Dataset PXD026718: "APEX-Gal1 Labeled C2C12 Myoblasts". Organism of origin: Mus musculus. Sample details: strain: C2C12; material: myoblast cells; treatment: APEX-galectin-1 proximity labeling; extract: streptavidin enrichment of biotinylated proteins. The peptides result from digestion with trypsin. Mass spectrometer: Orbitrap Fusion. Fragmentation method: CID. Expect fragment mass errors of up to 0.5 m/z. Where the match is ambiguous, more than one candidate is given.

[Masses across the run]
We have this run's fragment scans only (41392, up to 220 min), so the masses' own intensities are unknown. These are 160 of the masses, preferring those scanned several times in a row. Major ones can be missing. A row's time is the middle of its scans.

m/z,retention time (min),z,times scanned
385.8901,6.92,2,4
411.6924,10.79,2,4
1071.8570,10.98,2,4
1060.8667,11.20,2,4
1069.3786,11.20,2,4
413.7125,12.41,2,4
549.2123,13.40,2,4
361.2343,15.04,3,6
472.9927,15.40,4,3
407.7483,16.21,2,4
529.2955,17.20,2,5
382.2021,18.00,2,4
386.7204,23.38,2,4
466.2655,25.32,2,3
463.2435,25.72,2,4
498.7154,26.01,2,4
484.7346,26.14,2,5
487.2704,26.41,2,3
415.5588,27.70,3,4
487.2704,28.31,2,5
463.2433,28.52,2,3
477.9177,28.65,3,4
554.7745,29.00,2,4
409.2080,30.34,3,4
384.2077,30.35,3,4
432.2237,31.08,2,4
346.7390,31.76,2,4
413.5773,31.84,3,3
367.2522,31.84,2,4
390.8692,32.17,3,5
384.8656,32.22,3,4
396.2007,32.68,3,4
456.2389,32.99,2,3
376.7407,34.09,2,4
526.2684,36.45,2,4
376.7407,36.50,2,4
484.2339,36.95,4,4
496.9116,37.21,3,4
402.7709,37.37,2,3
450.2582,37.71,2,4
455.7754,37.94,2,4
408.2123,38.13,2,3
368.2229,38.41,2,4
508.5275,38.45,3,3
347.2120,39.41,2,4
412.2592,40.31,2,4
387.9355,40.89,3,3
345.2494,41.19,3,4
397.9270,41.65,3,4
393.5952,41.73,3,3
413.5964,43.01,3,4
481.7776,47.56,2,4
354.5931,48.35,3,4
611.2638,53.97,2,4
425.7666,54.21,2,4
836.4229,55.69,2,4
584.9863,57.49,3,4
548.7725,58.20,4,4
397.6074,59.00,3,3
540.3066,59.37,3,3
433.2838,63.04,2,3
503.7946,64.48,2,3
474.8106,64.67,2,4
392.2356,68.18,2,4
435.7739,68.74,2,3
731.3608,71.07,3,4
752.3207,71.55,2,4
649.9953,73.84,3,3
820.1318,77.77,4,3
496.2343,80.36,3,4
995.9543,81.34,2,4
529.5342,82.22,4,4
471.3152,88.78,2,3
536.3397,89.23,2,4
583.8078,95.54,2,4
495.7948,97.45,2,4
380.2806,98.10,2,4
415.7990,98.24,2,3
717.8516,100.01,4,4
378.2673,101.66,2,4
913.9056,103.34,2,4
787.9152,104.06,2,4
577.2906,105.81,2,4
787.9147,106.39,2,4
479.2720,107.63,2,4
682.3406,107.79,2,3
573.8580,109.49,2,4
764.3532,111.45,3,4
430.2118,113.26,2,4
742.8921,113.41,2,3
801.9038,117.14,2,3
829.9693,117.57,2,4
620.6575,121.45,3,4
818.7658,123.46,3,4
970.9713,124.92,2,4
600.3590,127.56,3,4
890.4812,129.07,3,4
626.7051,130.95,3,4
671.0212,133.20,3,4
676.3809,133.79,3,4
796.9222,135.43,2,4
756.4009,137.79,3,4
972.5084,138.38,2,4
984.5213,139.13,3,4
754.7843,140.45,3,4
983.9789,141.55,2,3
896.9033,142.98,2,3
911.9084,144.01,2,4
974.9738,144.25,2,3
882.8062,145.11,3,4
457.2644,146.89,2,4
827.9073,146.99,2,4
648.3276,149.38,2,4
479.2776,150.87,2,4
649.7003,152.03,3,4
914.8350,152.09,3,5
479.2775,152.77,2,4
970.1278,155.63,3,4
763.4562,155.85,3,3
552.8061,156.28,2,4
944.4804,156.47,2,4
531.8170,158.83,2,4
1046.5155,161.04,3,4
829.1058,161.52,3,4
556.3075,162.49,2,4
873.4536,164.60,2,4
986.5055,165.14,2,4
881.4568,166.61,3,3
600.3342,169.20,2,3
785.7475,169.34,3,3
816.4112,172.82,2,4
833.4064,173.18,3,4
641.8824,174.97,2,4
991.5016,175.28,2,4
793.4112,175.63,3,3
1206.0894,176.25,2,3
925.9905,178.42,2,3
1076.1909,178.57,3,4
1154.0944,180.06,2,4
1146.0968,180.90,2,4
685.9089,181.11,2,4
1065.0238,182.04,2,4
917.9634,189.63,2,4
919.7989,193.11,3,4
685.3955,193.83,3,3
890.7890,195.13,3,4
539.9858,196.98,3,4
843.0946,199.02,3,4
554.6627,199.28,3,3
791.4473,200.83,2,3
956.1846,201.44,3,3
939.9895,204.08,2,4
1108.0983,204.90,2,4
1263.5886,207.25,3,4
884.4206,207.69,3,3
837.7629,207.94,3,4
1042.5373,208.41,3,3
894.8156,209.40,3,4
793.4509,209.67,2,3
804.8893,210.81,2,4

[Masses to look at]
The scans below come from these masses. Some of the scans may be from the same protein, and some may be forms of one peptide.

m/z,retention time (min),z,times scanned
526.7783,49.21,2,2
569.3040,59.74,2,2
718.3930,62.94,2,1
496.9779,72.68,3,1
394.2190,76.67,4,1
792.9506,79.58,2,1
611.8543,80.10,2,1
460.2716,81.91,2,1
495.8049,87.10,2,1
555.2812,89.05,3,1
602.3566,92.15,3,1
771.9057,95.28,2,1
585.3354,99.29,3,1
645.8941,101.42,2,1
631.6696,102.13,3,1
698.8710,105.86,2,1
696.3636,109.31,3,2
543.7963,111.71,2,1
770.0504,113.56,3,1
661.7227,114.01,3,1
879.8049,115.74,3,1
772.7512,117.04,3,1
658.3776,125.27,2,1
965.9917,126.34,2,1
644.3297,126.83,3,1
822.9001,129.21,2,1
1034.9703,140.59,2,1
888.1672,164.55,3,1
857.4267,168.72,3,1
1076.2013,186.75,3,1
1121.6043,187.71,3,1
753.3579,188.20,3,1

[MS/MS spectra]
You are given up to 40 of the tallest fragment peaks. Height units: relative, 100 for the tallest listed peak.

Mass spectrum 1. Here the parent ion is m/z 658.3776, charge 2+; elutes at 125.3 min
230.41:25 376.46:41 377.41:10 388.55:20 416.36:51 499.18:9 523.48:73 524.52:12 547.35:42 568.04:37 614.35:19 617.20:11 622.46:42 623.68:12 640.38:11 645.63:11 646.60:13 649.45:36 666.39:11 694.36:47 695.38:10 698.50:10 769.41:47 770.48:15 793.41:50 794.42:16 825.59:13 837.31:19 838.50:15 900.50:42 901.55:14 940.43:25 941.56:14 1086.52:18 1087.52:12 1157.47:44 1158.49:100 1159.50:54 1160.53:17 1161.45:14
Shortlist:
  (tmt)-GEMFVFK(tmt): 99%
Source protein: Matrix metalloproteinase-14 (Mmp14, P53690) (or a close relative)
Annotation: 376.46: y1 | 377.41: y1 iso1 | 416.36: b2 | 523.48: y2 | 524.52: y2 iso1 | 547.35: b3 | 622.46: y3 | 649.45: p-H2O^2+ | 666.39: a4 | 694.36: b4 | 695.38: b4 iso1 | 769.41: y4 | 770.48: y4 iso1 | 793.41: b5 | 794.42: b5 iso1 | 900.50: y5 | 901.55: y5 iso1 | 940.43: b6 | 941.56: b6 iso1

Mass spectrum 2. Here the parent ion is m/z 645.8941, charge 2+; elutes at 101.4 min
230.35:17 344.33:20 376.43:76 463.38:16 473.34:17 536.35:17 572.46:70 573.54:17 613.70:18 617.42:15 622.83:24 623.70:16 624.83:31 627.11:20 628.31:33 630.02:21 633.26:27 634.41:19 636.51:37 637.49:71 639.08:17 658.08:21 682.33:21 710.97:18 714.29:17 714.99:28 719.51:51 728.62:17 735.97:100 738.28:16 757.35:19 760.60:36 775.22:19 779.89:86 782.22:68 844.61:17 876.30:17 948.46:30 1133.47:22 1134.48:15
Shortlist:
  (tmt)-DQVFPVK(tmt): 90%
Source protein: Anthrax toxin receptor 2 (Antxr2, Q6DFX2)
Annotation: 376.43: y1 | 473.34: b2 | 572.46: y3 or b3 | 636.51: p-H2O^2+ | 719.51: y4 or b4

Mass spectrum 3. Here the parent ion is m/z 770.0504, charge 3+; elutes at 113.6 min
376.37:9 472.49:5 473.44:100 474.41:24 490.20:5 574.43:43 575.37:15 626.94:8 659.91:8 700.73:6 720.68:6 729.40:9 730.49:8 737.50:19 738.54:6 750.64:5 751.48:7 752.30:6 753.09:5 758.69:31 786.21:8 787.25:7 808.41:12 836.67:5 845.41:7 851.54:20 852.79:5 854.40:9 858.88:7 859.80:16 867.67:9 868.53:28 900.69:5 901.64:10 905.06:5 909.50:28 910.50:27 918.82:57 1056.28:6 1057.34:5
Shortlist:
  WQHNEITFC(cam)IQNYTPK(tmt): 99%
Source protein: Matrix metalloproteinase-14 (Mmp14, P53690)
Annotation: 376.37: y1 | 473.44: y2 | 474.41: y2 iso1 | 574.43: y3 | 575.37: y3 iso1 | 626.94: y8^2+ | 729.40: b11^2+ | 737.50: y4 | 738.54: y4 iso1 | 808.41: b6 | 851.54: y5 | 909.50: b7 | 918.82: b14^2+

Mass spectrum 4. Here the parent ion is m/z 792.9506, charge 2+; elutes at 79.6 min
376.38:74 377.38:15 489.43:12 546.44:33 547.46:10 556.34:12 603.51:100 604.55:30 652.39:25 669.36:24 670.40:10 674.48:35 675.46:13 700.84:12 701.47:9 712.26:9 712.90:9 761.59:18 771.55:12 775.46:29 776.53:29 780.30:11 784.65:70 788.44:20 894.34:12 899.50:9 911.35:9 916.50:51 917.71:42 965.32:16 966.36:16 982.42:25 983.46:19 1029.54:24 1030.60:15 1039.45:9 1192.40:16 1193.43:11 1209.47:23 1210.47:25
Shortlist:
  LANEQIQNAGGLK(tmt): 99%
Source protein: Anthrax toxin receptor 2 (Antxr2, Q6DFX2)
Annotation: 376.38: y1 | 377.38: y1 iso1 | 489.43: y2 | 546.44: y3 | 547.46: y3 iso1 | 556.34: b5 | 603.51: y4 | 604.55: y4 iso1 | 652.39: b6-NH3 | 669.36: b6 | 670.40: b6 iso1 | 674.48: y5 | 675.46: y5 iso1 | 700.84: y11^2+ | 780.30: b7-NH3 | 788.44: y6 | 894.34: b8-NH3 | 899.50: y7-NH3 | 911.35: b8 | 916.50: y7 | 965.32: b9-NH3 | 982.42: b9 | 983.46: b9 iso1 | 1029.54: y8 | 1030.60: y8 iso1 | 1039.45: b10 | 1209.47: b12

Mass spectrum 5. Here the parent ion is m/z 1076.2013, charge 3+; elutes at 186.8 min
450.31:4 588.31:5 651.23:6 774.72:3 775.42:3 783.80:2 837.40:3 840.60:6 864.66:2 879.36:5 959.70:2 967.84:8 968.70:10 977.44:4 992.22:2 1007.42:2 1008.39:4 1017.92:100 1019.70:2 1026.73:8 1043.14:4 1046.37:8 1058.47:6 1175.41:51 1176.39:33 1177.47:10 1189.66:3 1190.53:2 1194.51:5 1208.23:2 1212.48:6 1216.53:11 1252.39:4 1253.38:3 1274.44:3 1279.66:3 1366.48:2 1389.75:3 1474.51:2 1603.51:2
Shortlist:
  (tmt)-DASDM(ox)VQFINSILDGTVPAQGGDSIFQR: 90%
Source protein: Protein disulfide-isomerase TMX3 (Tmx3, Q8BXZ1)
Annotation: 588.31: y11^2+ | 879.36: y8 | 967.84: b16-H2O^2+ | 968.70: b16-NH3^2+ | 992.22: b7 | 1007.42: y9 | 1017.92: b17-H2O^2+ or b17-NH3^2+ | 1175.41: y11 | 1176.39: y11 iso1 | 1252.39: b9 | 1253.38: b9 iso1 | 1274.44: y12 | 1366.48: b10

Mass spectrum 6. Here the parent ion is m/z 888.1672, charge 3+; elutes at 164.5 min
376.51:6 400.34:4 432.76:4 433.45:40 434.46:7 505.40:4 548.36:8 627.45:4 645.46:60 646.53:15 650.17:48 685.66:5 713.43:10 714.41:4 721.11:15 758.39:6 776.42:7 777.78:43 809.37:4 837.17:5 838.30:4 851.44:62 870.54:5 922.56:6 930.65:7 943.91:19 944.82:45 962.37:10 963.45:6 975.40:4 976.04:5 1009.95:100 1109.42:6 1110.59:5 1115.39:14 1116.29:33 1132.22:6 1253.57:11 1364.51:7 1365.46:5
Shortlist:
  (tmt)-GLPTDK(tmt)IDAALFWMPN(deam)GK(tmt): 98%
Source protein: Matrix metalloproteinase-14 (Mmp14, P53690)
Annotation: 400.34: b2 | 433.45: y2 | 434.46: y2 iso1 | 548.36: y3 | 627.45: y4-H2O | 645.46: y4 | 646.53: y4 iso1 | 650.17: b8^2+ | 685.66: b9^2+ | 713.43: b5 | 714.41: b5 iso1 | 721.11: b10^2+ | 758.39: y5-H2O | 776.42: y5 | 777.78: b11^2+ | 851.44: b12^2+ | 943.91: b13^2+ | 962.37: y6 | 963.45: y6 iso1 | 1009.95: b14^2+ | 1109.42: y7 | 1110.59: y7 iso1 | 1115.39: b16^2+ | 1132.22: y16^2+

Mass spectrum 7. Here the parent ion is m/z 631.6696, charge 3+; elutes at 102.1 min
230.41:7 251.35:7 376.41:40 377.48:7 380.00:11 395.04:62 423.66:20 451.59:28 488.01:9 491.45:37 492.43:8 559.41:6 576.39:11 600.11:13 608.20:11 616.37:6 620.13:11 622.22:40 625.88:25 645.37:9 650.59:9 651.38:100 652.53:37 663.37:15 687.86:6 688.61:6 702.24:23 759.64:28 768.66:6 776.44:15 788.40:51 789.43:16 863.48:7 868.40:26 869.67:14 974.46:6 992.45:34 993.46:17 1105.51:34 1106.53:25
Shortlist:
  (tmt)-GAFASLSELHC(cam)DK(tmt): 99%
Source protein: Hemoglobin fetal subunit beta (P02081, Bos taurus) (or a close relative), a common contaminant
Annotation: 376.41: y1 | 377.48: y1 iso1 | 380.00: b6-H2O^2+ | 395.04: y4^2+ | 451.59: y5^2+ | 488.01: b8-H2O^2+ | 491.45: y2 | 492.43: y2 iso1 | 559.41: y7^2+ | 576.39: b4 | 622.22: b10^2+ | 625.88: p-H2O^3+ | 645.37: b5-H2O | 650.59: y9-H2O^2+ | 651.38: y3 | 652.53: y3 iso1 | 663.37: b5 | 702.24: b11^2+ | 759.64: b12^2+ or y11-H2O^2+ | 768.66: y11^2+ | 776.44: b6 | 788.40: y4 | 789.43: y4 iso1 | 863.48: b7 | 974.46: b8-H2O | 992.45: b8 | 993.46: b8 iso1 | 1105.51: b9 | 1106.53: b9 iso1

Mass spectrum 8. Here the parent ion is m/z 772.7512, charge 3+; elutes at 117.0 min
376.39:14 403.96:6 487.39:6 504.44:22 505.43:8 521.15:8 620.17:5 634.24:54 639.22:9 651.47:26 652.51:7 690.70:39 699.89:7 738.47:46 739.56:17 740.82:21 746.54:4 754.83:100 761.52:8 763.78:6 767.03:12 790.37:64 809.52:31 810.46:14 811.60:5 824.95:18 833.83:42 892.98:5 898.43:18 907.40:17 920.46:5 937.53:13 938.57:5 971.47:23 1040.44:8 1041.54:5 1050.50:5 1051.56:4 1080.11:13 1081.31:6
Shortlist:
  (tmt)-RFGSEFSPELQASFQK(tmt): 99%
Source protein: Hemoglobin fetal subunit beta (P02081, Bos taurus) (or a close relative), a common contaminant
Annotation: 376.39: y1 | 403.96: b5^2+ | 487.39: y2-NH3 | 504.44: y2 | 634.24: b9^2+ | 639.22: y9^2+ | 651.47: y3 | 652.51: y3 iso1 | 690.70: b10^2+ | 738.47: y4 | 739.56: y4 iso1 | 754.83: b11^2+ | 767.03: p-H2O^3+ | 790.37: b12^2+ | 809.52: y5 | 810.46: y5 iso1 | 833.83: b13^2+ | 898.43: b14-H2O^2+ or b14-NH3^2+ | 907.40: b14^2+ | 920.46: y6-NH3 | 937.53: y6 | 938.57: y6 iso1 | 971.47: b15^2+ | 1040.44: b7 | 1041.54: b7 iso1

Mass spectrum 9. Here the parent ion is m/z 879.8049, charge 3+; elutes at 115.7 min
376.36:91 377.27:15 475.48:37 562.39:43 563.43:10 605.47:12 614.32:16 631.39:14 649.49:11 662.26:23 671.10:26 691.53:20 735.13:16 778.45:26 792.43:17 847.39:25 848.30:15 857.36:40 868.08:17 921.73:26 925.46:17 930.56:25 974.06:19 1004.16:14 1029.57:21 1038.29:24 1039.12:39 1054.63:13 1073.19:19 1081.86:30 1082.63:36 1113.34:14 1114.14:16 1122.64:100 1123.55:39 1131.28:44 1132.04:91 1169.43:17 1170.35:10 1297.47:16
Shortlist:
  K(tmt)SSVPAEEGLIQDEFSESVK(tmt): 85%
  (tmt)-KSSVPAEEGLIQDEFSESVK(tmt): 10%
Positional isomers that this scan does not fully resolve.
Source protein: Leucyl-cystinyl aminopeptidase (Lnpep, Q8C129)
Annotation, taking the likeliest candidate: 376.36: y1 | 377.27: y1 iso1 | 475.48: y2 | 562.39: y3 | 563.43: y3 iso1 | 605.47: b10-H2O^2+ | 614.32: b10^2+ or b4-NH3 | 631.39: b4 | 649.49: y9^2+ | 671.10: b11^2+ | 691.53: y4 | 735.13: b12^2+ | 778.45: y5 | 792.43: b13^2+ | 857.36: b14^2+ | 921.73: b15-H2O^2+ | 925.46: y6 | 930.56: b15^2+ | 974.06: b16^2+ | 1004.16: y16^2+ | 1029.57: b17-H2O^2+ or a8 | 1054.63: y7 | 1073.19: b18-H2O^2+ | 1122.64: b19-H2O^2+ | 1132.04: b19^2+ | 1169.43: y8 | 1170.35: y8 iso1 | 1297.47: y9

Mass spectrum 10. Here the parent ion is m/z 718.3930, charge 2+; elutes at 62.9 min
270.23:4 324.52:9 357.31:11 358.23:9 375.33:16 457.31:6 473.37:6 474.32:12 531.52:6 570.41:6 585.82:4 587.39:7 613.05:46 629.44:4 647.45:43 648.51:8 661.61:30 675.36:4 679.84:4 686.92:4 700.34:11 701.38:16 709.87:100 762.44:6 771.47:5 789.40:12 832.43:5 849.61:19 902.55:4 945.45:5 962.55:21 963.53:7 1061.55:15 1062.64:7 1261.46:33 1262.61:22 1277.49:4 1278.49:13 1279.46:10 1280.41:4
Shortlist:
  NPYVLSDK(tmt)DR: 99%
Source protein: Leucyl-cystinyl aminopeptidase (Lnpep, Q8C129)
Annotation: 357.31: b3-H2O | 375.33: b3 | 457.31: b4-NH3 | 474.32: b4 | 531.52: y7^2+ | 570.41: b5-NH3 | 587.39: b5 | 613.05: y8^2+ | 629.44: y3-H2O | 647.45: y3 | 648.51: y3 iso1 | 661.61: y9^2+ | 762.44: y4 | 771.47: b7-H2O | 789.40: b7 | 832.43: y5-NH3 | 849.61: y5 | 962.55: y6 | 963.53: y6 iso1 | 1061.55: y7 | 1062.64: y7 iso1

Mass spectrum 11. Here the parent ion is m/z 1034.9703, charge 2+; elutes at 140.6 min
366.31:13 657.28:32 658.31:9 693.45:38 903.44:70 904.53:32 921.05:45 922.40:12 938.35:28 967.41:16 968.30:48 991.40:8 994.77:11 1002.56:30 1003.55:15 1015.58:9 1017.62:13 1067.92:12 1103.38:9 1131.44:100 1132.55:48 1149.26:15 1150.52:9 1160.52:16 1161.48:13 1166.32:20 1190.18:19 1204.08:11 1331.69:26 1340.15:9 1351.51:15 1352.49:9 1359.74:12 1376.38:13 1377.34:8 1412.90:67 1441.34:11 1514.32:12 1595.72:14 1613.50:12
Shortlist:
  NNQVM(ox)DGYPMPIGQFWR: 85%
Source protein: Matrix metalloproteinase-14 (Mmp14, P53690)
Annotation: 693.45: y5 | 903.44: y7 | 904.53: y7 iso1 | 921.05: y15^2+ | 938.35: b8 | 1131.44: y9 | 1132.55: y9 iso1 | 1149.26: b10-NH3 | 1166.32: b10 | 1351.51: y11 | 1352.49: y11 iso1 | 1376.38: b12 | 1377.34: b12 iso1 | 1595.72: y13-H2O | 1613.50: y13

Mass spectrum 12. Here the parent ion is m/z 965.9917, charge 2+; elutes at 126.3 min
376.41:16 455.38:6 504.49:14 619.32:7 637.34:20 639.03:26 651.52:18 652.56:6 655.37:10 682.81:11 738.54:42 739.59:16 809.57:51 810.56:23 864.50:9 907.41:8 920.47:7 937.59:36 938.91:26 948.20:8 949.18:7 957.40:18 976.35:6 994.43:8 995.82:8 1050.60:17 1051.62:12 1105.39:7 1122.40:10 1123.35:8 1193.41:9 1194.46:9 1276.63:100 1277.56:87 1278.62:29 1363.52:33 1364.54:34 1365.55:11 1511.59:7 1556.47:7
Against scan 8, the neutral mass is about 385.26 Da lighter. Shared peaks include that scan's y1, y2, y3, y4, y5, y6 and y9^2+. Shifted by that mass: that scan's b7 to 655.37 (b6 here).
Shortlist:
  FGSEFSPELQASFQK(tmt): 99%
Source protein: Hemoglobin fetal subunit beta (P02081, Bos taurus) (or a close relative), a common contaminant
Annotation: 376.41: y1 | 504.49: y2 | 637.34: b6-H2O | 639.03: y9^2+ | 651.52: y3 | 652.56: y3 iso1 | 655.37: b6 | 682.81: y10^2+ | 738.54: y4 | 739.59: y4 iso1 | 809.57: y5 | 810.56: y5 iso1 | 920.47: y6-NH3 | 937.59: y6 | 957.40: p-H2O^2+ | 994.43: b9 | 1050.60: y7 | 1051.62: y7 iso1 | 1276.63: y9 | 1277.56: y9 iso1

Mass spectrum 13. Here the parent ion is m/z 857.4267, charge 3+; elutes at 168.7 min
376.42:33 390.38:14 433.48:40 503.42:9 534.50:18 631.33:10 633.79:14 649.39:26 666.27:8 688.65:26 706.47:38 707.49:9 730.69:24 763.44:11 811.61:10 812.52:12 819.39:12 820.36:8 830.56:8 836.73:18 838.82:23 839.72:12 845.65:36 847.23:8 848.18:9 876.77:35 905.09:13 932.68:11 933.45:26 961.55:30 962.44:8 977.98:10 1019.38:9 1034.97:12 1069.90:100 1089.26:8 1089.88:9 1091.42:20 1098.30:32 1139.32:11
Shortlist:
  FQNYLTM(ox)DGFLLYELGDTGK(tmt): 90%
Source protein: Protein disulfide-isomerase TMX3 (Tmx3, Q8BXZ1)
Annotation: 376.42: y1 | 390.38: b3 | 433.48: y2 | 534.50: y3 | 649.39: y4 or b5-NH3 | 666.27: b5 | 706.47: y5 | 707.49: y5 iso1 | 730.69: b12^2+ | 876.77: b14^2+ | 961.55: b16^2+ | 1019.38: b17^2+ | 1069.90: b18^2+ | 1089.26: b19-H2O^2+ | 1091.42: y17^2+ | 1098.30: b19^2+ | 1139.32: y18-H2O^2+

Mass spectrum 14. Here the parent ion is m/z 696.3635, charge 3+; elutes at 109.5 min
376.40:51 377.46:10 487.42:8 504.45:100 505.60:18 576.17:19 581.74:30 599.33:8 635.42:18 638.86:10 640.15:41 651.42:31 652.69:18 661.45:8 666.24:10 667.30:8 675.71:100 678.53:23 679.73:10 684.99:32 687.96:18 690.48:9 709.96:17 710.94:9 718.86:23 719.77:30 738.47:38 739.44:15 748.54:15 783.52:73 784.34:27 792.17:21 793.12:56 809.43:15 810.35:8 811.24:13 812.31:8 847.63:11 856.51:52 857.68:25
Against scan 8, the neutral mass is about 229.16 Da lighter. Recurring here: that scan's y1, y2, y3, y4, y5 and y9^2+. Shifted by that mass, divided by the ion's charge: that scan's b10^2+ to 576.17, b11^2+ to 640.15, b12^2+ to 675.71, b13^2+ to 718.86, b15^2+ to 856.51.
Shortlist:
  RFGSEFSPELQASFQK(tmt): 90%
Source protein: Hemoglobin fetal subunit beta (P02081, Bos taurus) (or a close relative), a common contaminant
Annotation: 376.40: y1 | 377.46: y1 iso1 | 487.42: y2-NH3 | 504.45: y2 | 505.60: y2 iso1 | 576.17: b10^2+ | 638.86: y9^2+ | 640.15: b11^2+ | 651.42: y3 | 675.71: b12^2+ | 690.48: p-H2O^3+ | 709.96: b13-H2O^2+ | 718.86: b13^2+ | 738.47: y4 | 739.44: y4 iso1 | 809.43: y5 | 810.35: y5 iso1 | 847.63: b15-H2O^2+ | 856.51: b15^2+

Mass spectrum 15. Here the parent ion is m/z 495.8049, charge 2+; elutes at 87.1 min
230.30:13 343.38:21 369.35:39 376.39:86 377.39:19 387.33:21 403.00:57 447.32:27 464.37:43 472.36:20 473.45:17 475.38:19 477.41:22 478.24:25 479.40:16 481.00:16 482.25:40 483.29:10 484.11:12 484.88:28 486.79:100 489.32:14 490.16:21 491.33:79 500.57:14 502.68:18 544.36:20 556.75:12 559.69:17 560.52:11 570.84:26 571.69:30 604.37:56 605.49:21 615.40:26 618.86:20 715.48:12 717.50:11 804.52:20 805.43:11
Shortlist:
  SVSLLDK(tmt): 99%
Source protein: Leucyl-cystinyl aminopeptidase (Lnpep, Q8C129) (or a close relative)
Annotation: 369.35: b4-H2O | 376.39: y1 | 377.39: y1 iso1 | 387.33: b4 | 403.00: y5^2+ | 472.36: a5 | 482.25: b5-H2O | 483.29: b5-H2O iso1 | 486.79: p-H2O^2+ | 491.33: y2 | 604.37: y3 | 605.49: y3 iso1 | 615.40: b6 | 717.50: y4 | 804.52: y5 | 805.43: y5 iso1

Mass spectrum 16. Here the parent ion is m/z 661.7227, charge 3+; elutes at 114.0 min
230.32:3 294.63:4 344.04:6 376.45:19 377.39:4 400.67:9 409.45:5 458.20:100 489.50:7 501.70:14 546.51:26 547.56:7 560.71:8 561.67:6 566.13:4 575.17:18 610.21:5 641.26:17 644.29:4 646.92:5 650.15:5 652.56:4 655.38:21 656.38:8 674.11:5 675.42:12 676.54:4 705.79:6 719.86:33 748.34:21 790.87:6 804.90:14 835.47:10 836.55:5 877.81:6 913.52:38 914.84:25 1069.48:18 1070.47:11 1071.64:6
Shortlist:
  (tmt)-K(tmt)VLDSFC(cam)EGLK(tmt): 99%
Source protein: Hemoglobin fetal subunit beta (P02081, Bos taurus) (or a close relative), a common contaminant
Annotation: 344.04: b2^2+ | 376.45: y1 | 377.39: y1 iso1 | 400.67: b3^2+ | 409.45: y5-H2O^2+ | 458.20: b4^2+ | 489.50: y2 | 501.70: b5^2+ | 546.51: y3 | 547.56: y3 iso1 | 566.13: b6-H2O^2+ | 575.17: b6^2+ | 675.42: y4 | 676.54: y4 iso1 | 719.86: b8^2+ | 748.34: b9^2+ | 804.90: b10^2+ | 835.47: y5 | 836.55: y5 iso1 | 914.84: b4 | 1069.48: y7 | 1070.47: y7 iso1

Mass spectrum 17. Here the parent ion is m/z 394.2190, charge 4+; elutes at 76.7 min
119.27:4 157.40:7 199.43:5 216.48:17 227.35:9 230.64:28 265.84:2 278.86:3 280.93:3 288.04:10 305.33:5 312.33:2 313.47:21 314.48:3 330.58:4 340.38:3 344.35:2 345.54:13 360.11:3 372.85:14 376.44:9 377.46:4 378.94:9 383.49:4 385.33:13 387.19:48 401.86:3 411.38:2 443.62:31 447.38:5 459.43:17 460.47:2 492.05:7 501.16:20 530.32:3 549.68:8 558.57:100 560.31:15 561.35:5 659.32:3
Shortlist:
  TK(tmt)DDIIEFAHR: 99%
Source protein: Protein disulfide-isomerase TMX3 (Tmx3, Q8BXZ1)
Annotation: 230.64: b2^2+ | 288.04: b3^2+ | 312.33: y2 | 345.54: b4^2+ | 372.85: y9^3+ | 387.19: y6^2+ | 401.86: b5^2+ | 443.62: y7^2+ | 459.43: b2 | 460.47: b2 iso1 | 501.16: y8^2+ | 530.32: y4 | 558.57: y9^2+ | 659.32: y5

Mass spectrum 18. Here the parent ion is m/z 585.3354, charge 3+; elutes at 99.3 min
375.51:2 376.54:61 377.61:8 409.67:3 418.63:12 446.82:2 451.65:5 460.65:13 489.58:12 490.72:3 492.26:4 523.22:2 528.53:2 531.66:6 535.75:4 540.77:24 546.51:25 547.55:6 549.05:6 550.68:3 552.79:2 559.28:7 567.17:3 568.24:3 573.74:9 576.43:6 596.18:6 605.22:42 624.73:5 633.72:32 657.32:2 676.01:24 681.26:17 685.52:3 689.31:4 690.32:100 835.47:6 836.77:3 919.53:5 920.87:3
Compared with scan 16, the neutral mass is about 229.16 Da lighter. The peaks in common include scan 16's y1, y2, y3 and y5. Shifted by that mass, divided by the ion's charge: that scan's b4 to 685.52, b6^2+ to 460.65, b8^2+ to 605.22, b9^2+ to 633.72, b10^2+ to 690.32.
Shortlist:
  K(tmt)VLDSFC(cam)EGLK(tmt): 55%
  (tmt)-KVLDSFC(cam)EGLK(tmt): 30%
Positional isomers that this scan does not fully resolve.
Source protein: Hemoglobin fetal subunit beta (P02081, Bos taurus) (or a close relative), a common contaminant
Annotation, taking the likeliest candidate: 376.54: y1 | 377.61: y1 iso1 | 418.63: y5^2+ | 460.65: b6^2+ | 489.58: y2 | 490.72: y2 iso1 | 528.53: y3-H2O | 540.77: b7^2+ | 546.51: y3 | 547.55: y3 iso1 | 605.22: b8^2+ | 633.72: b9^2+ | 681.26: b10-H2O^2+ | 685.52: b4 | 690.32: b10^2+ | 835.47: y5 | 919.53: b6

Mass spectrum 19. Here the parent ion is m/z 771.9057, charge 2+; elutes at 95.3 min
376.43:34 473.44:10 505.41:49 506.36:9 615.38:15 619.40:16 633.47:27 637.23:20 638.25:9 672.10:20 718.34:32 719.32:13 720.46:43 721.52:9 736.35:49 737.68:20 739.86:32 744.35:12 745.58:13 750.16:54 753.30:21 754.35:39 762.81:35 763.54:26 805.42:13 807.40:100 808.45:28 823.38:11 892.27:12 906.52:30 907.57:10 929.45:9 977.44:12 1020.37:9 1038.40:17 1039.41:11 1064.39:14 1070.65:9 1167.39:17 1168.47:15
Shortlist:
  VTFMSAVSSQEK(tmt): 99%
Source protein: Leucyl-cystinyl aminopeptidase (Lnpep, Q8C129)
Annotation: 376.43: y1 | 505.41: y2 | 506.36: y2 iso1 | 615.38: y3-H2O | 619.40: b6-H2O | 633.47: y3 | 637.23: b6 | 638.25: b6 iso1 | 672.10: y10^2+ | 718.34: b7-H2O | 719.32: b7-H2O iso1 | 720.46: y4 | 721.52: y4 iso1 | 736.35: b7 | 762.81: p-H2O^2+ | 805.42: b8-H2O | 807.40: y5 | 808.45: y5 iso1 | 823.38: b8 | 892.27: b9-H2O | 906.52: y6 | 907.57: y6 iso1 | 977.44: y7 | 1020.37: b10-H2O | 1038.40: b10 | 1039.41: b10 iso1 | 1064.39: y8 | 1167.39: b11 | 1168.47: b11 iso1

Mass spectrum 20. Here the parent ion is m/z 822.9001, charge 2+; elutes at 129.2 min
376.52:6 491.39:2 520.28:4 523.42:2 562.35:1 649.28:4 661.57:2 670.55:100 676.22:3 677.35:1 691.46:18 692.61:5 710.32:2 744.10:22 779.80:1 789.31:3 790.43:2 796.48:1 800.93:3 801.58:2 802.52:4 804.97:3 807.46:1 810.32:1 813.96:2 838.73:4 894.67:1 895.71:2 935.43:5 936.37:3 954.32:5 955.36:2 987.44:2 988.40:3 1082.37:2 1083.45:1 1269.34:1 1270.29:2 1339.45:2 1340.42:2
Shortlist:
  SAFPC(cam)FDEPAFK(tmt): 99%
Source protein: Leucyl-cystinyl aminopeptidase (Lnpep, Q8C129)
Annotation: 670.55: y9^2+ | 691.46: y4 | 692.61: y4 iso1 | 710.32: b6 | 744.10: y10^2+ | 802.52: y5-H2O | 935.43: y6 | 954.32: b8 | 955.36: b8 iso1 | 1082.37: y7 | 1083.45: y7 iso1 | 1339.45: y9 | 1340.42: y9 iso1

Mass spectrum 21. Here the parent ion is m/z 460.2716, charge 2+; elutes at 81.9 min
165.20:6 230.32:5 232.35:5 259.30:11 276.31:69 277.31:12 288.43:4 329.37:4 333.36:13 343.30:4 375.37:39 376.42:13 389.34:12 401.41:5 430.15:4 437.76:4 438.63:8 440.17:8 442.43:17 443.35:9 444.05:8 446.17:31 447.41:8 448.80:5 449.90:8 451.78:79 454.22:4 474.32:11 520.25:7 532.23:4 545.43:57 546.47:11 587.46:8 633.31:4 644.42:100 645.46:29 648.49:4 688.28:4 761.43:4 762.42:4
Shortlist:
  FQVVLTGR: 99%
Source protein: Anthrax toxin receptor 2 (Antxr2, Q6DFX2)
Annotation: 232.35: y2 | 259.30: b2-NH3 | 276.31: b2 | 333.36: y3 | 375.37: b3 | 376.42: b3 iso1 | 446.17: y4 | 474.32: b4 | 545.43: y5 | 546.47: y5 iso1 | 587.46: b5 | 644.42: y6 | 645.46: y6 iso1

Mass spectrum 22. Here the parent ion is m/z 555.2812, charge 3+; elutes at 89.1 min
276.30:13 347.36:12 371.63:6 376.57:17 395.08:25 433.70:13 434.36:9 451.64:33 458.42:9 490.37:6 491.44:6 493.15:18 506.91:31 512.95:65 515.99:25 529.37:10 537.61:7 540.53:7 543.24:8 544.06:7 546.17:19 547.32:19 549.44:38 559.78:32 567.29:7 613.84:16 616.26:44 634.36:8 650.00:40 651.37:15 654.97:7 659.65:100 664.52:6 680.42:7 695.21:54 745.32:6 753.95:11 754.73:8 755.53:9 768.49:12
Relative to scan 7, this peptide measures about 229.17 Da lighter. Recurring here: that scan's y1, y3, y4^2+, y5^2+, y7^2+ and y11^2+. Shifted by that mass: that scan's b4 to 347.36, b5 to 434.36.
Shortlist:
  GAFASLSELHC(cam)DK(tmt): 99%
Source protein: Hemoglobin fetal subunit beta (P02081, Bos taurus) (or a close relative), a common contaminant
Annotation: 276.30: b3 | 347.36: b4 | 376.57: y1 | 395.08: y4^2+ | 434.36: b5 | 451.64: y5^2+ | 512.95: y11^3+ | 515.99: y6^2+ | 529.37: b6-H2O | 549.44: p-H2O^3+ | 559.78: y7^2+ | 616.26: y8^2+ | 651.37: y3 | 659.65: y9^2+ | 695.21: y10^2+ | 768.49: y11^2+

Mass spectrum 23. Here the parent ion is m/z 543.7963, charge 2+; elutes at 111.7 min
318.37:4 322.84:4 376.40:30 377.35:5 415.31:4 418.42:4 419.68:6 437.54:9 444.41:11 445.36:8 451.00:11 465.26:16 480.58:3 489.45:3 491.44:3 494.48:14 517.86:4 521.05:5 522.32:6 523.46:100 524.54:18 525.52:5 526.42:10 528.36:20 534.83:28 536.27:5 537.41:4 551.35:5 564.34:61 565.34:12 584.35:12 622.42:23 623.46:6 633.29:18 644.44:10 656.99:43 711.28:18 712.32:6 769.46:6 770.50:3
Relative to scan 1, this peptide measures about 229.16 Da lighter. Recurring here: scan 1's y1, y2, y3 and y4. Moved by the same mass: scan 1's b3 to 318.37, b4 to 465.26, b5 to 564.34, b6 to 711.28.
Shortlist:
  GEMFVFK(tmt): 98%
Source protein: Matrix metalloproteinase-14 (Mmp14, P53690) (or a close relative)
Annotation: 318.37: b3 | 376.40: y1 | 377.35: y1 iso1 | 451.00: y5^2+ | 465.26: b4 | 523.46: y2 | 524.54: y2 iso1 | 534.83: p-H2O^2+ | 564.34: b5 | 565.34: b5 iso1 | 622.42: y3 | 623.46: y3 iso1 | 711.28: b6 | 712.32: b6 iso1 | 769.46: y4 | 770.50: y4 iso1

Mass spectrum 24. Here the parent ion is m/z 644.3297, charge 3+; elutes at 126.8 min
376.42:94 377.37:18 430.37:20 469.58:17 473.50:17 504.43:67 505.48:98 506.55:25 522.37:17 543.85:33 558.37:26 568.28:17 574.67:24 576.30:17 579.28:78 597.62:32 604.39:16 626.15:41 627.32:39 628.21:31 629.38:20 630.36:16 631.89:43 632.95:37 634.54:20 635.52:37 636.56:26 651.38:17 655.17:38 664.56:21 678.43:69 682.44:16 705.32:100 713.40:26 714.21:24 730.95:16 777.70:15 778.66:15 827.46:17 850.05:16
Same neutral mass as scan 12, in a different charge state and at about the same time. Recurring here: scan 12's b6, y1, y2, y3 and y10^2+.
Shortlist:
  FGSEFSPELQASFQK(tmt): 70%
Source protein: Hemoglobin fetal subunit beta (P02081, Bos taurus) (or a close relative), a common contaminant, if the peptide is right
Annotation: 376.42: y1 | 377.37: y1 iso1 | 469.58: y6^2+ | 504.43: y2 | 568.28: b5 | 597.62: b11^2+ | 631.89: b12-H2O^2+ | 634.54: y3-NH3 | 651.38: y3 | 655.17: b6 | 682.44: y10^2+ | 778.66: b14^2+

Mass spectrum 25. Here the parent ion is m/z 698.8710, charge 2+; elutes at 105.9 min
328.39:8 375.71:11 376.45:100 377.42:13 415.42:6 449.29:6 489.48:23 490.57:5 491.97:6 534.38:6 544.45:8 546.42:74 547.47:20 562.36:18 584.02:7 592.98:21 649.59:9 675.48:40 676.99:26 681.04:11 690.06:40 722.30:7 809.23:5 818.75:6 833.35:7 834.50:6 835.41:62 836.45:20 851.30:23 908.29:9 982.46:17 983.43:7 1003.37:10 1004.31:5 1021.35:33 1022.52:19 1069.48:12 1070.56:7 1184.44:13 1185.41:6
Compared with scan 16, the neutral mass is about 586.42 Da lighter. Shared peaks include that scan's y1, y2, y3, y4, y5 and y7. Moved by the same mass: that scan's b4 to 328.39 (b3 here).
Shortlist:
  VLDSFC(cam)EGLK(tmt): 99%
Source protein: Hemoglobin fetal subunit beta (P02081, Bos taurus) (or a close relative), a common contaminant
Annotation: 328.39: b3 | 376.45: y1 | 377.42: y1 iso1 | 415.42: b4 | 489.48: y2 | 490.57: y2 iso1 | 491.97: y6^2+ | 534.38: a5 | 546.42: y3 | 547.47: y3 iso1 | 562.36: b5 | 592.98: y8^2+ | 649.59: y9^2+ | 675.48: y4 | 690.06: p-H2O^2+ | 722.30: b6 | 833.35: b7-H2O | 835.41: y5 | 836.45: y5 iso1 | 851.30: b7 | 908.29: b8 | 982.46: y6 | 983.43: y6 iso1 | 1003.37: b9-H2O | 1004.31: b9-H2O iso1 | 1021.35: b9 | 1022.52: b9 iso1 | 1069.48: y7 | 1070.56: y7 iso1 | 1184.44: y8 | 1185.41: y8 iso1

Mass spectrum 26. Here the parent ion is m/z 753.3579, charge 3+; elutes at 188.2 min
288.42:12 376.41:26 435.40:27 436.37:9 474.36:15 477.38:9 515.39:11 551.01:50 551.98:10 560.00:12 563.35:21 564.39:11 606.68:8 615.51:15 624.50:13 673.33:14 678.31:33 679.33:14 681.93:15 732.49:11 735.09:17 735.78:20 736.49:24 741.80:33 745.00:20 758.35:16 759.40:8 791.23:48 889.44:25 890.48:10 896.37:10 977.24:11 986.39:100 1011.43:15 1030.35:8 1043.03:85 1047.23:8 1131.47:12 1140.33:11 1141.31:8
Shortlist:
  (tmt)-GQN(deam)DLMGTAEDFADQFLR: 75%
  (tmt)-GQ(deam)NDLMGTAEDFADQFLR: 15%
Positional isomers that this scan does not fully resolve.
Source protein: Surfeit locus protein 4 (Surf4, Q64310)
Annotation, taking the likeliest candidate: 288.42: y2 | 435.40: y3 | 436.37: y3 iso1 | 551.01: b9-H2O^2+ | 560.00: b9^2+ | 563.35: y4 | 606.68: y10^2+ | 615.51: b10-H2O^2+ | 624.50: b10^2+ | 678.31: y5 | 679.33: y5 iso1 | 681.93: b11^2+ | 741.80: y13-H2O^2+ | 758.35: b5 | 759.40: b5 iso1 | 791.23: b13^2+ | 889.44: b6 | 890.48: b6 iso1 | 896.37: y7 | 986.39: y17^2+ or b16^2+ | 1011.43: y8 | 1047.23: b8

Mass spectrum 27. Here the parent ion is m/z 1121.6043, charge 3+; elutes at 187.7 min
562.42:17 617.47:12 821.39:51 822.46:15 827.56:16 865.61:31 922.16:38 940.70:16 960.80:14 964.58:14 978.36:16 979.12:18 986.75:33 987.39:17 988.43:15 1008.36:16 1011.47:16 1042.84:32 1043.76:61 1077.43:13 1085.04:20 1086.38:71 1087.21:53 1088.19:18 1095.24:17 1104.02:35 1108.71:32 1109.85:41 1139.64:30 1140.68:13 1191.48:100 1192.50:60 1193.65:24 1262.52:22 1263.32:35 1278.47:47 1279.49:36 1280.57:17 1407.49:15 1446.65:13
Shortlist:
  (tmt)-GIINSILAQSC(cam)TEILELSPSSVC(cam)VGEK(tmt): 90%
Source protein: Anthrax toxin receptor 2 (Antxr2, Q6DFX2)
Annotation: 562.42: y3 | 821.39: y5 | 822.46: y5 iso1 | 827.56: b6 | 865.61: b14^2+ | 922.16: b15^2+ | 940.70: b7 | 986.75: b16^2+ | 1011.47: b8 | 1042.84: b17^2+ | 1077.43: y8-NH3 or b18-H2O^2+ | 1086.38: b18^2+ | 1139.64: b9 | 1140.68: b9 iso1 | 1191.48: y9 | 1192.50: y9 iso1 | 1262.52: b22-H2O^2+ | 1278.47: y10 | 1279.49: y10 iso1

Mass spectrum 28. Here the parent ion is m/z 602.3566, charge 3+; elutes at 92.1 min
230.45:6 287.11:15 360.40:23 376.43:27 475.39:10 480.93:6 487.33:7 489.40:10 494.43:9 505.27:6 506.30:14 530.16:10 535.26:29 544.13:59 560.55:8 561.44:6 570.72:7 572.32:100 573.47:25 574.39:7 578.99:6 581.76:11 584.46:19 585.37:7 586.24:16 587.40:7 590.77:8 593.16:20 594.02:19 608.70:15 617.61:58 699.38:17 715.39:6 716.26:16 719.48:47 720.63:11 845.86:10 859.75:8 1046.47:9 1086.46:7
Shortlist:
  IADSK(tmt)DQVFPVK(tmt): 99%
Source protein: Anthrax toxin receptor 2 (Antxr2, Q6DFX2)
Annotation: 360.40: y4^2+ | 376.43: y1 | 475.39: y2 | 494.43: b7^2+ | 544.13: b8^2+ | 572.32: y3 | 573.47: y3 iso1 | 617.61: b9^2+ | 715.39: b11^2+ | 719.48: y4 | 720.63: y4 iso1 | 1086.46: b8

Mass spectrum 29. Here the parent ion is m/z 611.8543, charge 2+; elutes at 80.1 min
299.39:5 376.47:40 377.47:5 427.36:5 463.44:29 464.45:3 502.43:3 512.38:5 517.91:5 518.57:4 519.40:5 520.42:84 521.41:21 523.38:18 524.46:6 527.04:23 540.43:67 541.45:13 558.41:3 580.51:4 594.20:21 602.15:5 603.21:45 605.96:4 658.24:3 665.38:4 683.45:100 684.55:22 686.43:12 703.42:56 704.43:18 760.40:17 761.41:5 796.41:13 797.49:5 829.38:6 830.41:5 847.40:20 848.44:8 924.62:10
Shortlist:
  GIQQLYGSK(tmt): 99%
Source protein: Matrix metalloproteinase-14 (Mmp14, P53690)
Annotation: 299.39: b3 | 376.47: y1 | 377.47: y1 iso1 | 427.36: b4 | 463.44: y2 | 464.45: y2 iso1 | 502.43: y3-H2O | 512.38: a5 | 520.42: y3 | 521.41: y3 iso1 | 523.38: b5-NH3 | 524.46: b5-NH3 iso1 | 527.04: y7^2+ | 540.43: b5 | 541.45: b5 iso1 | 603.21: p-H2O^2+ | 665.38: y4-H2O | 683.45: y4 | 684.55: y4 iso1 | 686.43: b6-NH3 | 703.42: b6 | 704.43: b6 iso1 | 760.40: b7 | 761.41: b7 iso1 | 796.41: y5 | 797.49: y5 iso1 | 829.38: b8-H2O | 847.40: b8 | 848.44: b8 iso1 | 924.62: y6

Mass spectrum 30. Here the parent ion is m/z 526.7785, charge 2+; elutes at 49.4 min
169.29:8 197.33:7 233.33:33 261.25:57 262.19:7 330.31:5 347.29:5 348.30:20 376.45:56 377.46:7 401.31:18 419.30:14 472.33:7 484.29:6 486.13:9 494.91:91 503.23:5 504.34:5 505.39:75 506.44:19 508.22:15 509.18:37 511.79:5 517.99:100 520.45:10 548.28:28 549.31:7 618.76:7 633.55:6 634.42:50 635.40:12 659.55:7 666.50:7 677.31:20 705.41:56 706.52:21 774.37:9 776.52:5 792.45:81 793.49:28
Shortlist:
  M(ox)LSAEEK(tmt): 99%
Source protein: Hemoglobin fetal subunit beta (P02081, Bos taurus) (or a close relative), a common contaminant
Annotation: 233.33: a2 | 261.25: b2 | 330.31: b3-H2O | 348.30: b3 | 376.45: y1 | 377.46: y1 iso1 | 401.31: b4-H2O | 419.30: b4 | 505.39: y2 | 506.44: y2 iso1 | 517.99: p-H2O^2+ | 548.28: b5 | 549.31: b5 iso1 | 634.42: y3 | 635.40: y3 iso1 | 677.31: b6 | 705.41: y4 | 706.52: y4 iso1 | 792.45: y5 | 793.49: y5 iso1

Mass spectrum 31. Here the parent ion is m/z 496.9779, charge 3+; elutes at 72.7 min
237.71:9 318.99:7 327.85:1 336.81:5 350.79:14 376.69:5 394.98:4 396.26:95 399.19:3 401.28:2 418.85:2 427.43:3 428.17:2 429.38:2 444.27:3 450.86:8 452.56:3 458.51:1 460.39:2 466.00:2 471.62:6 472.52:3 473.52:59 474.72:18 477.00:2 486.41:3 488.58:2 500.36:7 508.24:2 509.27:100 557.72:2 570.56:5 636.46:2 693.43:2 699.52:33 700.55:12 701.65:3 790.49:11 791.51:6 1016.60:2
Shortlist:
  LK(tmt)VEPGYPK(tmt): 99%
Source protein: Matrix metalloproteinase-14 (Mmp14, P53690)
Annotation: 318.99: y3^2+ | 399.19: b5^2+ | 427.43: b6^2+ | 471.62: b2 | 473.52: y2 | 509.27: b7^2+ | 570.56: b3 | 636.46: y3 | 693.43: y4 | 699.52: b4 | 700.55: b4 iso1 | 790.49: y5 | 791.51: y5 iso1 | 1016.60: b7

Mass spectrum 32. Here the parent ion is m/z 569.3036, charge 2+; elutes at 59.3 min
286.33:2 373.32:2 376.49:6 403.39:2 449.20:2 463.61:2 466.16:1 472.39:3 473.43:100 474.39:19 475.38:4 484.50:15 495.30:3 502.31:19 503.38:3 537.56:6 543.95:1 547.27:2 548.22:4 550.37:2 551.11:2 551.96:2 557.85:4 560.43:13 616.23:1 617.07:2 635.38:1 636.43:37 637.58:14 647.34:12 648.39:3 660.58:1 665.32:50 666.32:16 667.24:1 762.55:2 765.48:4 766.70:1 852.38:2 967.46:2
Shortlist:
  AVDSEYPK(tmt): 99%
Source protein: Matrix metalloproteinase-14 (Mmp14, P53690)
Annotation: 376.49: y1 | 473.43: y2 | 474.39: y2 iso1 | 484.50: y6^2+ | 502.31: b5 | 503.38: b5 iso1 | 560.43: p-H2O^2+ | 636.43: y3 | 637.58: y3 iso1 | 647.34: b6-H2O | 648.39: b6-H2O iso1 | 665.32: b6 | 666.32: b6 iso1 | 762.55: b7 | 765.48: y4

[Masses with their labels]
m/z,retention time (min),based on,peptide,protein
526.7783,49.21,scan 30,M(ox)LSAEEK(tmt),"Hemoglobin fetal subunit beta (P02081) of Bos taurus (or a close relative), a contaminant"
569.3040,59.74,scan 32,AVDSEYPK(tmt),Mmp14
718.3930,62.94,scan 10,NPYVLSDK(tmt)DR,Lnpep
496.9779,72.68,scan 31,LK(tmt)VEPGYPK(tmt),Mmp14
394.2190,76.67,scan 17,TK(tmt)DDIIEFAHR,Tmx3
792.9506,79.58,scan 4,LANEQIQNAGGLK(tmt),Antxr2
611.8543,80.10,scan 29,GIQQLYGSK(tmt),Mmp14
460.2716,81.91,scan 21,FQVVLTGR,Antxr2
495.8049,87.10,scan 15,SVSLLDK(tmt),Lnpep (or a close relative)
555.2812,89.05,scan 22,GAFASLSELHC(cam)DK(tmt),"Hemoglobin fetal subunit beta (P02081) of Bos taurus (or a close relative), a contaminant"
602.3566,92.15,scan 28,IADSK(tmt)DQVFPVK(tmt),Antxr2
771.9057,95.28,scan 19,VTFMSAVSSQEK(tmt),Lnpep
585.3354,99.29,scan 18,K(tmt)VLDSFC(cam)EGLK(tmt) (site uncertain),"Hemoglobin fetal subunit beta (P02081) of Bos taurus (or a close relative), a contaminant"
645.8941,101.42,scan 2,(tmt)-DQVFPVK(tmt),Antxr2
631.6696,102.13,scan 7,(tmt)-GAFASLSELHC(cam)DK(tmt),"Hemoglobin fetal subunit beta (P02081) of Bos taurus (or a close relative), a contaminant"
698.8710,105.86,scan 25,VLDSFC(cam)EGLK(tmt),"Hemoglobin fetal subunit beta (P02081) of Bos taurus (or a close relative), a contaminant"
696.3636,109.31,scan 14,RFGSEFSPELQASFQK(tmt),"Hemoglobin fetal subunit beta (P02081) of Bos taurus (or a close relative), a contaminant"
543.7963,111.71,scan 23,GEMFVFK(tmt),Mmp14 (or a close relative)
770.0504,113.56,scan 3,WQHNEITFC(cam)IQNYTPK(tmt),Mmp14
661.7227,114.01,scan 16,(tmt)-K(tmt)VLDSFC(cam)EGLK(tmt),"Hemoglobin fetal subunit beta (P02081) of Bos taurus (or a close relative), a contaminant"
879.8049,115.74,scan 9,K(tmt)SSVPAEEGLIQDEFSESVK(tmt) (site uncertain),Lnpep
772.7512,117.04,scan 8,(tmt)-RFGSEFSPELQASFQK(tmt),"Hemoglobin fetal subunit beta (P02081) of Bos taurus (or a close relative), a contaminant"
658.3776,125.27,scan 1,(tmt)-GEMFVFK(tmt),Mmp14 (or a close relative)
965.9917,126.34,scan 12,FGSEFSPELQASFQK(tmt),"Hemoglobin fetal subunit beta (P02081) of Bos taurus (or a close relative), a contaminant"
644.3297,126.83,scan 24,FGSEFSPELQASFQK(tmt) (uncertain),"Hemoglobin fetal subunit beta (P02081) of Bos taurus (or a close relative), a contaminant, if the peptide is right"
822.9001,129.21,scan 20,SAFPC(cam)FDEPAFK(tmt),Lnpep
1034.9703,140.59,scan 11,NNQVM(ox)DGYPMPIGQFWR,Mmp14
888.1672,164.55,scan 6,(tmt)-GLPTDK(tmt)IDAALFWMPN(deam)GK(tmt),Mmp14
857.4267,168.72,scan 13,FQNYLTM(ox)DGFLLYELGDTGK(tmt),Tmx3
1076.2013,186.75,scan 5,(tmt)-DASDM(ox)VQFINSILDGTVPAQGGDSIFQR,Tmx3
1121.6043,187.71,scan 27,(tmt)-GIINSILAQSC(cam)TEILELSPSSVC(cam)VGEK(tmt),Antxr2
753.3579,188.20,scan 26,(tmt)-GQN(deam)DLMGTAEDFADQFLR (site uncertain),Surf4

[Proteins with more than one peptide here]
- Scans 1, 3, 6, 11, 23, 29, 31 and 32: 7 peptides of Matrix metalloproteinase-14 (Mmp14, P53690). These scans cover residues 119-134, 278-286, 331-337, 346-362, 409-426, 444-451 and 491-499 of its 582 residues. 1 of the peptides could also come from a close relative.
- Scans 2, 4, 21, 27 and 28: 5 peptides of Anthrax toxin receptor 2 (Antxr2, Q6DFX2). These scans cover residues 126-138, 189-200 and 208-242 of its 487 residues.
- Scans 5, 13 and 17: 3 peptides of Protein disulfide-isomerase TMX3 (Tmx3, Q8BXZ1). These scans cover residues 121-131, 231-250 and 331-358 of its 456 residues.
- Scans 7, 8, 12, 14, 16, 18, 22, 25 and 30: 6 peptides of Hemoglobin fetal subunit beta (P02081, Bos taurus), a common contaminant. These scans cover residues 1-7, 65-75, 82-94 and 116-131 of its 145 residues. Scan 24 may belong here too.
- Scans 9, 10, 15, 19 and 20: 5 peptides of Leucyl-cystinyl aminopeptidase (Lnpep, Q8C129). These scans cover residues 219-230, 301-312, 334-353, 670-676 and 719-728 of its 1025 residues. 1 of the peptides could also come from a close relative.